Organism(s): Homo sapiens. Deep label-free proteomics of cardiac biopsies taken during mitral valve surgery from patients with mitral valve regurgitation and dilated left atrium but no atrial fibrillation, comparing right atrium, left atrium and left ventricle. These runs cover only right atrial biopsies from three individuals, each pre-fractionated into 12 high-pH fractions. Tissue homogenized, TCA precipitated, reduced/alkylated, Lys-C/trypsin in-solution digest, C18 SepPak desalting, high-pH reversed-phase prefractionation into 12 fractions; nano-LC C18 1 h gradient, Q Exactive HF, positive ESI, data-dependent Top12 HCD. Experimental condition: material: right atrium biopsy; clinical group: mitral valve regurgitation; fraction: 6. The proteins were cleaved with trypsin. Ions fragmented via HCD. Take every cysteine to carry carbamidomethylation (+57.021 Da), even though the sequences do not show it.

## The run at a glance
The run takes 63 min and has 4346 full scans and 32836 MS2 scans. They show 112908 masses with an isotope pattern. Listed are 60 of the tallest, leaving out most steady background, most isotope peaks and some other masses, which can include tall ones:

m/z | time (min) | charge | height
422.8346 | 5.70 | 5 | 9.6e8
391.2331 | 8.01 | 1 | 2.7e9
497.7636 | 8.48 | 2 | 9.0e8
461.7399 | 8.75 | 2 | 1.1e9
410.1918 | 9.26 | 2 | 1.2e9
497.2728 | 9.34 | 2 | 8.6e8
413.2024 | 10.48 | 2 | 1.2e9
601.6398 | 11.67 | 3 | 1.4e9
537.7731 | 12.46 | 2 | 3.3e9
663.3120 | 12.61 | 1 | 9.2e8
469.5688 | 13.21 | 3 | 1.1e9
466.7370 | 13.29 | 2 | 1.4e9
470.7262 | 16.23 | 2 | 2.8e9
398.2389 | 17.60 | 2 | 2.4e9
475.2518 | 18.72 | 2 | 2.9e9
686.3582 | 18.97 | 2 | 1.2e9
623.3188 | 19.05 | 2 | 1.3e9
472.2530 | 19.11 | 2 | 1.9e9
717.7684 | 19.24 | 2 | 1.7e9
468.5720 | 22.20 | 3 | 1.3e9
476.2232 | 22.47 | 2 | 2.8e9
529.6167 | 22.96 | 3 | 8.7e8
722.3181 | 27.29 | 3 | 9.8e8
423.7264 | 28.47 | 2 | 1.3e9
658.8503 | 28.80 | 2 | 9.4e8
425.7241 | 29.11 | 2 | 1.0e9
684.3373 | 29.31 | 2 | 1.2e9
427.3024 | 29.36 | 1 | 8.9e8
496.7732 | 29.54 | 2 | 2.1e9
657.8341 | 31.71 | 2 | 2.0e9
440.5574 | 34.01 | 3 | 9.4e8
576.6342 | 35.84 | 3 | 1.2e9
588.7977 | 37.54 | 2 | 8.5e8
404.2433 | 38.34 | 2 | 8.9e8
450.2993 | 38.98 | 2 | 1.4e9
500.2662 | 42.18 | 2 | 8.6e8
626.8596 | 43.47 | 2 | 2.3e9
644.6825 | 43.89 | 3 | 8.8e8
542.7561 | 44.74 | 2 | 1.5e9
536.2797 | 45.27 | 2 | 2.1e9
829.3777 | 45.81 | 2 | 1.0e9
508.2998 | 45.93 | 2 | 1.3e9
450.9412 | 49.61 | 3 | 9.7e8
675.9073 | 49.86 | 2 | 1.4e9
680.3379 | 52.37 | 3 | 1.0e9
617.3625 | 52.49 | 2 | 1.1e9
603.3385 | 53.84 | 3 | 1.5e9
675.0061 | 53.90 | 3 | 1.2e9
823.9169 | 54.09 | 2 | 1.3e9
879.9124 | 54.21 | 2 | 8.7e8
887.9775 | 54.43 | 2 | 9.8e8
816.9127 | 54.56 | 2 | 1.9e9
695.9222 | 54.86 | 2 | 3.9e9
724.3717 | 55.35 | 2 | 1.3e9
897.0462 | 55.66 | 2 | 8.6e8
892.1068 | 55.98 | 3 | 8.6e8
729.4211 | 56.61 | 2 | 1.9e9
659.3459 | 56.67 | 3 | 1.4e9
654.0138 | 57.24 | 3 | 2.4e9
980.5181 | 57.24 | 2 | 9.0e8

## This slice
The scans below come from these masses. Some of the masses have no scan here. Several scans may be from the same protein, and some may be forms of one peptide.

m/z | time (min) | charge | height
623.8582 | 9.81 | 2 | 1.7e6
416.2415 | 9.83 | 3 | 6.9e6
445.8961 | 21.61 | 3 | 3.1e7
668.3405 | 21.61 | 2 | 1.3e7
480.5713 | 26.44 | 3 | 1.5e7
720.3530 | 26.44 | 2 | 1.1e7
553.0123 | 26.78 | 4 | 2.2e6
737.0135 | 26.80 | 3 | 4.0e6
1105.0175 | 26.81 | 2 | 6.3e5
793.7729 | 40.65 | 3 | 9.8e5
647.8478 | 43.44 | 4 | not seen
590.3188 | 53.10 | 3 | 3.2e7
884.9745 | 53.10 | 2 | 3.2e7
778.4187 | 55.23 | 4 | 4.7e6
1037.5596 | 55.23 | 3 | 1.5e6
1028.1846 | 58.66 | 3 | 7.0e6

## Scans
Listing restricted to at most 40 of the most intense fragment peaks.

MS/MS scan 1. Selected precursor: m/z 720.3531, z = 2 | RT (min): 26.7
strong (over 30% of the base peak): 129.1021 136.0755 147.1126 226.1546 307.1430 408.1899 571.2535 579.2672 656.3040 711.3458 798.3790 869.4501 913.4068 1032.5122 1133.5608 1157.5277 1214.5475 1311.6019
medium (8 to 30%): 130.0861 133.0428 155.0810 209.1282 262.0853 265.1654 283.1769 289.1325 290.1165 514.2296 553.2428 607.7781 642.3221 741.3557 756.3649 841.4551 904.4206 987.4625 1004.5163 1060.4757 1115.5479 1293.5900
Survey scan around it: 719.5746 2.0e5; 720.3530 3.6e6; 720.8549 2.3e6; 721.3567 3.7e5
Fragment ions:
y(1) +K 147.11
y(2) +C 307.14
y(3) +T 408.19
y(4) +Y 571.25
y(6) +GI 741.36
y(7) +G 798.38
y(8) +D 913.41
y(9) +F 1060.48
y(10) +P 1157.53
y(10)^2 579.27
y(11) +G 1214.55
y(11)^2 607.78
y(12) +P 1311.60
y(12)^2 656.30
b(2) +KP 226.15
b(3) +G 283.18
b(6) +PFD 642.32
b(8) +GG 756.36
b(9) +I 869.45
b(10) +Y 1032.51
b(11) +T 1133.56
b(12) +C 1293.59
y(1)-H2O 129.10
y(1)-NH3 130.09
y(2)-H2O 289.13
y(2)-NH3 290.12
y(4)-H2O 553.24
b(2)-NH3 209.13
b(3)-H2O 265.17
b(11)-H2O 1115.55
a(9) 841.46
a(10) 1004.52
parent-H2O^2 711.35
internal PG 155.08
internal TC 262.09
internal PGPFD 514.23
imm C(cam) 133.04
imm Y 136.08
Peptide matches:
1. KPGPFDGGIYTCK (confident, 99%)

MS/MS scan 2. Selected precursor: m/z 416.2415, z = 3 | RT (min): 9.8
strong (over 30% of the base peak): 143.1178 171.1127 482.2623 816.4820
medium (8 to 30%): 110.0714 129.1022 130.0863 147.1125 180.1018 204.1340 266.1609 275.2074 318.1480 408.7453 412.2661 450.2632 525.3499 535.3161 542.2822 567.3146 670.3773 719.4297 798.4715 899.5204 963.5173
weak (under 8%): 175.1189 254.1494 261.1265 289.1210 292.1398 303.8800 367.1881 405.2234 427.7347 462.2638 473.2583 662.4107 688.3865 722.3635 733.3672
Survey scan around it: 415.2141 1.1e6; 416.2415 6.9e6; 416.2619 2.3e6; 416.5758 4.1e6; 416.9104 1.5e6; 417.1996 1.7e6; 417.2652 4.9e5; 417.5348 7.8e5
Fragment ions:
y(1) +K 147.11
y(2) +K 275.21
y(3) +H 412.27
y(4) +I 525.35
y(5) +H 662.41
y(6) +G 719.43
y(7) +P 816.48
y(7)^2 408.75
y(8) +M[Oxidation] 963.52
y(8)^2 482.26
y(10)^2 +GI 567.31
b(2) +IG 171.11
b(7) 722.36
y(1)-H2O 129.10
y(1)-NH3 130.09
y(8)-CH4SO 899.52
y(8)-CH4SO^2 450.26
y(10)-CH4SO^2 535.32
a(2) 143.12
internal IM[Oxidation] 261.13
internal HK 266.16
internal PGH 292.14
internal GIM[Oxidation] 318.15
internal PGHI 405.22
internal PGHIH 542.28
internal PGHIHK 670.38
imm H 110.07
Peptide matches:
1. IGIM[Oxidation]PGHIHKK (confident, 99%)

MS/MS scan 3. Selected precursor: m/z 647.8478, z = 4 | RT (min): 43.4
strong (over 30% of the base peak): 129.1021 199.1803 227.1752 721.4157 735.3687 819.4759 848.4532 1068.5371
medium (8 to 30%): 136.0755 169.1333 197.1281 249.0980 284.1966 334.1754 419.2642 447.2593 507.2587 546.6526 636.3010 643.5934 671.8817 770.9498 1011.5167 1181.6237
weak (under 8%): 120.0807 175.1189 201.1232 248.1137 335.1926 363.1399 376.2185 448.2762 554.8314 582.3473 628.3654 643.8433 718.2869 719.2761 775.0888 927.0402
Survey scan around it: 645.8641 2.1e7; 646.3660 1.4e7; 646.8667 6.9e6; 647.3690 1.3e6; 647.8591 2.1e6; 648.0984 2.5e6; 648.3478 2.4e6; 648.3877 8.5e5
Fragment ions:
y(1) +R 175.12
y(5) 582.35
y(11)^2 554.83
y(12)^2 +F 628.37
y(13)^2 +S 671.88
y(14)^2 +V 721.42
y(15)^2 +V 770.95
y(16)^2 +P 819.48
y(16)^3 546.65
y(18)^2 +SK 927.04
y(23)^3 775.09
b(2)-H2O 248.11
b(2)-NH3 249.10
b(3)-NH3 363.14
b(7)-H2O 718.29
b(7)-NH3 719.28
parent-NH3^4 643.59
internal VSF 334.18
internal VSFI 447.26
imm F 120.08
parent-NH3^4 13C 643.84
Peptide matches:
1. QHNSGPN[Deamidated]SKPVVSFIAGLTAPPGRR (possible, 50%)
2. QHN[Deamidated]SGPNSKPVVSFIAGLTAPPGRR (unlikely, 25%)
3. Q[Deamidated]HNSGPNSKPVVSFIAGLTAPPGRR (unlikely, 10%)
4. none of these (unlikely, 15%)
The doubt is over which residue is modified.

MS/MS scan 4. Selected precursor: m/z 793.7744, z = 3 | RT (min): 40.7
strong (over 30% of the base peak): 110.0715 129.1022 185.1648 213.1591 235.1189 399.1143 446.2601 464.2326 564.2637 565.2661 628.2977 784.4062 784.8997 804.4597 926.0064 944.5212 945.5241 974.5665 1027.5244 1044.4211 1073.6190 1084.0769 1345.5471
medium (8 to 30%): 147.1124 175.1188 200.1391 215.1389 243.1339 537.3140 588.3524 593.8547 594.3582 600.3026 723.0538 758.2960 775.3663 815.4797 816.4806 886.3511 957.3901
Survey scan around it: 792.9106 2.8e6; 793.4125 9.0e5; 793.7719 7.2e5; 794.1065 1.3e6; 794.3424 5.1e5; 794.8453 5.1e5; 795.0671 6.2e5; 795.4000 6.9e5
Fragment ions:
y(1) +K 147.11
y(7) 804.46
y(9) +GL 974.57
y(18)^2 926.01
y(22)^2 1084.08
y(22)^3 723.05
b(2) +LV 213.16
y(1)-H2O 129.10
a(2) 185.16
imm H 110.07
Peptide matches:
1. LVGGTTPGKGGQ[Deamidated]THLGLPVFNTVK (possible, 50%)
2. none of these (possible, 50%)

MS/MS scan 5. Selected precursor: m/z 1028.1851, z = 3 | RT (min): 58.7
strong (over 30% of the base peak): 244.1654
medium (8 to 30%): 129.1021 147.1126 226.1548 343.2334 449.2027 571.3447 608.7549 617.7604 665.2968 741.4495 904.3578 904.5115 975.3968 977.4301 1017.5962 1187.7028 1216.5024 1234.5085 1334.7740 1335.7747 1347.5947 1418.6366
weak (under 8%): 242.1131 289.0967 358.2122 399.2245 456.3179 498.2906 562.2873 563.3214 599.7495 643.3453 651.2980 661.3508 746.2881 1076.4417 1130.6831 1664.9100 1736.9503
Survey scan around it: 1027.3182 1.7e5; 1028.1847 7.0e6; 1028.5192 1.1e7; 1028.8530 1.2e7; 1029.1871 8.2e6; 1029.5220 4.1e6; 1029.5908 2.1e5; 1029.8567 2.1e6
Fragment ions:
y(1) +K 147.11
y(2) +P 244.17
y(3) +V 343.23
y(4) +L 456.32
y(5) +D 571.34
y(7) +GL 741.45
y(8) +Y 904.51
y(9) +L 1017.60
y(10) +L 1130.68
y(11) +G 1187.70
y(12) +F 1334.77
y(15) +GCL 1664.91
b(7) 746.29
b(9) +SA 904.36
b(10) +A 975.40
b(11) +T 1076.44
b(13) +GT 1234.51
b(13)^2 617.76
b(14) +I 1347.59
b(15) +A 1418.64
y(1)-H2O 129.10
y(2)-H2O 226.15
b(13)-H2O 1216.50
b(13)-H2O^2 608.75
b(14)-H2O^2 665.30
internal AGC 289.10
internal GLDL 399.22
internal YGLD 449.20
y(12) 13C 1335.77
Peptide matches:
1. AM[Oxidation]FHGGESAATGTIAGCLFGLLYGLDLVPK (confident, 99%)

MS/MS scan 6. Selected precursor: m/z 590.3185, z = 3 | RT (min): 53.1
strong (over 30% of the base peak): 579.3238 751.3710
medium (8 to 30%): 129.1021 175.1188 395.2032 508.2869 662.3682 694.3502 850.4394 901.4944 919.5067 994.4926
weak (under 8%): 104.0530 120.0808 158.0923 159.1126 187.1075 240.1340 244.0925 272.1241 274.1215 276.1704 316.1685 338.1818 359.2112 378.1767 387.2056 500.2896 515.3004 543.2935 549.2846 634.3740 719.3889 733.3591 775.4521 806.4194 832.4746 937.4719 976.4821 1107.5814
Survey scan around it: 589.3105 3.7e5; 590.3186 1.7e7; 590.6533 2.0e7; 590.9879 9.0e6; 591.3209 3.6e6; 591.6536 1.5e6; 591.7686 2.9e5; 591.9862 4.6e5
Fragment ions:
y(1) +R 175.12
y(2) +Y 338.18
y(3) +G 395.20
y(4) +L 508.29
y(5) +A 579.32
y(6) +D 694.35
y(7) +G 751.37
y(8) +V 850.44
y(9) +S 937.47
y(10) +G 994.49
y(11) +L 1107.58
b(2) +FK 276.17
b(5) +AAM 549.28
b(6) +L 662.37
b(7) +L 775.45
b(8) +G 832.47
b(9) +S 919.51
y(1)-NH3 158.09
y(3)-NH3 378.18
y(7)-H2O 733.36
y(10)-H2O 976.48
b(9)-H2O 901.49
a(6) 634.37
internal SV-CO 159.11
internal SV 187.11
internal GDA 244.09
internal VGD 272.12
internal AAM 274.12
internal AML 316.17
internal AAML 387.21
imm M 104.05
imm F 120.08
Peptide matches:
1. FKAAMLLGSVGDALGYR (confident, 98%)

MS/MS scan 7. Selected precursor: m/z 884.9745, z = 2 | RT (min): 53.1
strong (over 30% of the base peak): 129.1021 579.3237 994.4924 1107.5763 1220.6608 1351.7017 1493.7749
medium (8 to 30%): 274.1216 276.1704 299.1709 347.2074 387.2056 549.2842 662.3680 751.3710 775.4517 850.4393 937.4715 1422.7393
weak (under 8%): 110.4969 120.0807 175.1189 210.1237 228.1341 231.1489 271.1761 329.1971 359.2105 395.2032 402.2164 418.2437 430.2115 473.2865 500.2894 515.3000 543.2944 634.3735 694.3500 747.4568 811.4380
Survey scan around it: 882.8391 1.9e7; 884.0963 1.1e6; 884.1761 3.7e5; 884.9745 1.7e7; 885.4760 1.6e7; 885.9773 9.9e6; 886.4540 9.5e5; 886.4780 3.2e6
The same neutral mass as scan 6, at another charge and at about the same time. Recurring here: scan 6's y(3), y(5), y(6), y(7), y(8), y(9), y(10) and y(11).
Fragment ions:
y(1) +R 175.12
y(3) +GY 395.20
y(5) +AL 579.32
y(6) +D 694.35
y(7) +G 751.37
y(8) +V 850.44
y(9) +S 937.47
y(10) +G 994.49
y(11) +L 1107.58
y(12) +L 1220.66
y(13) +M 1351.70
y(14) +A 1422.74
y(15) +A 1493.77
y(16)^2 +K 811.44
b(2) +FK 276.17
b(3) +A 347.21
b(4) +A 418.24
b(5) +M 549.28
b(6) +L 662.37
b(7) +L 775.45
b(3)-H2O 329.20
a(6) 634.37
a(7) 747.46
internal KAA 271.18
internal AAM 274.12
internal AAML 387.21
internal KAAM 402.22
imm F 120.08
Peptide matches:
1. FKAAMLLGSVGDALGYR (confident, 99%)

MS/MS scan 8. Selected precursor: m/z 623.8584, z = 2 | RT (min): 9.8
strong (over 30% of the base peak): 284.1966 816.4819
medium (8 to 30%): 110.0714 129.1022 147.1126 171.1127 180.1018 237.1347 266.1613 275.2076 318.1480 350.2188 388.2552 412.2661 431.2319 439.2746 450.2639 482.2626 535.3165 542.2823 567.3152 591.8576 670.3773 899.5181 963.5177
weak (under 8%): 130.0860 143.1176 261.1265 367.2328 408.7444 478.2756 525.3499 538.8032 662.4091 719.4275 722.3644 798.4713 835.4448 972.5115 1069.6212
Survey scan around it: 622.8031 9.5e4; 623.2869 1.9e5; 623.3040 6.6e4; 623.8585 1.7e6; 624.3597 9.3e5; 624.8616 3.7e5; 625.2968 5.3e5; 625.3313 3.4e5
Same neutral mass as scan 2, at another charge and at about the same time. Shared peaks include scan 2's y(4), y(5), y(6), y(7), y(7)^2, y(8), y(8)^2 and y(10)^2.
Fragment ions:
y(1) +K 147.11
y(2) +K 275.21
y(3) +H 412.27
y(4) +I 525.35
y(5) +H 662.41
y(6) +G 719.43
y(7) +P 816.48
y(7)^2 408.74
y(8) +M[Oxidation] 963.52
y(8)^2 482.26
y(9)^2 +I 538.80
y(10)^2 +G 567.32
b(2) +IG 171.11
b(3) +I 284.20
b(4) +M[Oxidation] 431.23
b(7) +PGH 722.36
b(8) +I 835.44
b(9) +H 972.51
y(1)-H2O 129.10
y(1)-NH3 130.09
y(8)-CH4SO 899.52
y(8)-CH4SO^2 450.26
y(10)-CH4SO 1069.62
y(10)-CH4SO^2 535.32
b(4)-CH4SO 367.23
a(2) 143.12
parent-CH4SO^2 591.86
internal IM[Oxidation] 261.13
internal HK 266.16
internal GIM[Oxidation] 318.15
internal PGHIH 542.28
internal PGHIHK 670.38
imm H 110.07
Peptide matches:
1. IGIM[Oxidation]PGHIHKK (confident, 99%)

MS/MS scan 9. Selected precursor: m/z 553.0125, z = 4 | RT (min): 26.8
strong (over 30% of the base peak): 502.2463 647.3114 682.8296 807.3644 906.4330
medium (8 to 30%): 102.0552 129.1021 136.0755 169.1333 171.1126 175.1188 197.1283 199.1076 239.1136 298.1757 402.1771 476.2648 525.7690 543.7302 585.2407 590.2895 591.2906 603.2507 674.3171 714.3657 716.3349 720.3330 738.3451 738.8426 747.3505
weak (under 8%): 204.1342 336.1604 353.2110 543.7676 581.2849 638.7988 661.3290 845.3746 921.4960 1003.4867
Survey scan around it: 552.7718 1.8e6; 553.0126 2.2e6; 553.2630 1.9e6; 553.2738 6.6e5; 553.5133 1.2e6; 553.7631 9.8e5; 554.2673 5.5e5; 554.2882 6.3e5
Fragment ions:
y(1) +R 175.12
y(5)^2 353.21
y(8)^2 +SEE 525.77
y(9)^2 +E 590.29
y(10)^2 +N 647.31
y(11)^2 +A 682.83
y(12)^2 +E 747.35
b(2) +TH 239.11
b(3) +Y 402.18
b(5) +SN 603.25
b(6) +I 716.33
b(7) +E 845.37
y(9)-H2O^2 581.28
y(10)-NH3^2 638.80
y(11)-NH3^2 674.32
y(12)-H2O^2 738.35
y(12)-NH3^2 738.84
b(5)-H2O 585.24
imm E 102.06
imm Y 136.08
Peptide matches:
1. THYSNIEANESEEVRQFR (confident, 99%)

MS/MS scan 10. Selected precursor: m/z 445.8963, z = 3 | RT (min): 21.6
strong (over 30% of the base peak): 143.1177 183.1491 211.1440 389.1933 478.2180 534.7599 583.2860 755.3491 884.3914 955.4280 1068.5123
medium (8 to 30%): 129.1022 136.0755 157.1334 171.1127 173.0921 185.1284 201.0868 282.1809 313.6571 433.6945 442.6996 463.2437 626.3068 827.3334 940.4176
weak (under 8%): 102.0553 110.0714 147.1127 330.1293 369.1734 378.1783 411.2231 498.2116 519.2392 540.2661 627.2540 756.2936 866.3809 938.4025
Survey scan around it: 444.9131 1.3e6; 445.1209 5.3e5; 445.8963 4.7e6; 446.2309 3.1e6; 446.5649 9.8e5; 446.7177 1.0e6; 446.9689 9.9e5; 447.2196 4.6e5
Fragment ions:
y(1) +K 147.11
y(3) +CR 463.24
y(4) +Y 626.31
y(4)^2 313.66
y(5) +E 755.35
y(5)^2 378.18
y(6) +E 884.39
y(6)^2 442.70
y(7) +A 955.43
y(7)^2 478.22
y(8) +L 1068.51
y(8)^2 534.76
y(9)^2 +P 583.29
y(9)^3 389.19
b(2) +AV 171.11
y(1)-H2O 129.10
y(5)-H2O^2 369.17
y(6)-H2O 866.38
y(6)-H2O^2 433.69
y(7)-NH3 938.40
a(2) 143.12
internal LA-CO 157.13
internal AE-CO 173.09
internal PL-CO 183.15
internal LA 185.13
internal AE 201.09
internal PL 211.14
internal PLA 282.18
internal AEE 330.13
internal PLAE 411.22
internal PLAEE 540.27
imm E 102.06
imm Y 136.08
Peptide matches:
1. AVPLAEEYCRK (confident, 99%)

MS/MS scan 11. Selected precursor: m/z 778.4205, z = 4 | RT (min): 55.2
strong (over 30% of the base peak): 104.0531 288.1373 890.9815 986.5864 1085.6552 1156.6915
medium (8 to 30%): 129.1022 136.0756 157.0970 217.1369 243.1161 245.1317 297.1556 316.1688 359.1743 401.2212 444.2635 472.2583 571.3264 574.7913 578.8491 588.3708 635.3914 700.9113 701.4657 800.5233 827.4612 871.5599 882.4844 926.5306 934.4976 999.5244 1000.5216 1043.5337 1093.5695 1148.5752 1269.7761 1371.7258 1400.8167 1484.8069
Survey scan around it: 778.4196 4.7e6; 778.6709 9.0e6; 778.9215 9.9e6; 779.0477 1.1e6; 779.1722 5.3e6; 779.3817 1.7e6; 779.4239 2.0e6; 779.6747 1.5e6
Fragment ions:
y(7) 999.52
y(11) 1371.73
y(12) +L 1484.81
y(15)^2 +PAQ 890.98
y(16)^2 +S 934.50
y(18)^2 +SM 1043.53
b(9) 827.46
b(10) +V 926.53
internal PAQ 297.16
imm M 104.05
imm Y 136.08
Peptide matches:
1. ISALQSAGVVVSMSPAQLGTTIYKEFEKR (probable, 90%)

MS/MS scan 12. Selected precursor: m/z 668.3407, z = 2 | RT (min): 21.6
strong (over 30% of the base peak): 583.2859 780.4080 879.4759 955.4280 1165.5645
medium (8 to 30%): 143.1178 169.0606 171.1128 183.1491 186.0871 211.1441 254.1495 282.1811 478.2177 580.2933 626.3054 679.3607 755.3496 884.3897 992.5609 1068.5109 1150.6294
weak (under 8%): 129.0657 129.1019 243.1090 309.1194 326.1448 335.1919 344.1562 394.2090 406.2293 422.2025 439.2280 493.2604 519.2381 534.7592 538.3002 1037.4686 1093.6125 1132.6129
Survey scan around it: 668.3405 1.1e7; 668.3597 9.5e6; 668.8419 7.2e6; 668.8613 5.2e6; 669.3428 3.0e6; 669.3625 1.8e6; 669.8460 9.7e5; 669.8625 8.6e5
The same neutral mass as scan 10, in a different charge state and at about the same time. The peaks in common include scan 10's y(4), y(5), y(6), y(7), y(7)^2, y(8), y(8)^2 and y(9)^2.
Fragment ions:
y(4) 626.31
y(5) +E 755.35
y(6) +E 884.39
y(7) +A 955.43
y(7)^2 478.22
y(8) +L 1068.51
y(8)^2 534.76
y(9) +P 1165.56
y(9)^2 583.29
b(2) +AV 171.11
y(1)-H2O 129.10
a(2) 143.12
internal PL-CO 183.15
internal PL 211.14
internal PLA 282.18
Peptide matches:
1. AVPLAEEYCRK (confident, 99%)

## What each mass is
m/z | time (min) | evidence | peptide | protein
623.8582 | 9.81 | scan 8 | IGIM[Oxidation]PGHIHKK | SUCLG1
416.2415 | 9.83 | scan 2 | IGIM[Oxidation]PGHIHKK | SUCLG1
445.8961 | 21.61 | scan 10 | AVPLAEEYCRK | ADPRHL1
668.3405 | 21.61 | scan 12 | AVPLAEEYCRK | ADPRHL1
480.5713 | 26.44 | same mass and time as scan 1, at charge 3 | KPGPFDGGIYTCK | MYBPHL
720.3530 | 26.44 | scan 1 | KPGPFDGGIYTCK | MYBPHL
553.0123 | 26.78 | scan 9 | THYSNIEANESEEVRQFR | CAPNS1
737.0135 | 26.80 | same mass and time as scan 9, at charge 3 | THYSNIEANESEEVRQFR | CAPNS1
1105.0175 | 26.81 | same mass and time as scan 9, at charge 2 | THYSNIEANESEEVRQFR | CAPNS1
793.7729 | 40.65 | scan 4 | LVGGTTPGKGGQ[Deamidated]THLGLPVFNTVK (uncertain) | SUCLG1, if the peptide is right
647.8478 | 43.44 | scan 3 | QHNSGPN[Deamidated]SKPVVSFIAGLTAPPGRR (site uncertain) | SUCLG1
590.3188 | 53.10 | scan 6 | FKAAMLLGSVGDALGYR | ADPRHL1
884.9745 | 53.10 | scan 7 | FKAAMLLGSVGDALGYR | ADPRHL1
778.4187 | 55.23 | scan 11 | ISALQSAGVVVSMSPAQLGTTIYKEFEKR | SUCLG1
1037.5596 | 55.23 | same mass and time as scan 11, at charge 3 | ISALQSAGVVVSMSPAQLGTTIYKEFEKR | SUCLG1
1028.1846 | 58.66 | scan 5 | AM[Oxidation]FHGGESAATGTIAGCLFGLLYGLDLVPK | ADPRHL1

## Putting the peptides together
- Scans 2, 3, 8 and 11: 3 peptides of Succinate--CoA ligase [ADP/GDP-forming] subunit alpha, mitochondrial (SUCLG1, P53597). These scans cover residues 183-193, 272-296 and 315-343 of its 346 residues. Scan 4 may belong here too.
- Scans 5, 6, 7, 10 and 12: 3 peptides of Inactive ADP-ribosyltransferase ARH2 (ADPRHL1, Q8NDY3). These scans cover residues 4-20, 199-209 and 298-327 of its 354 residues.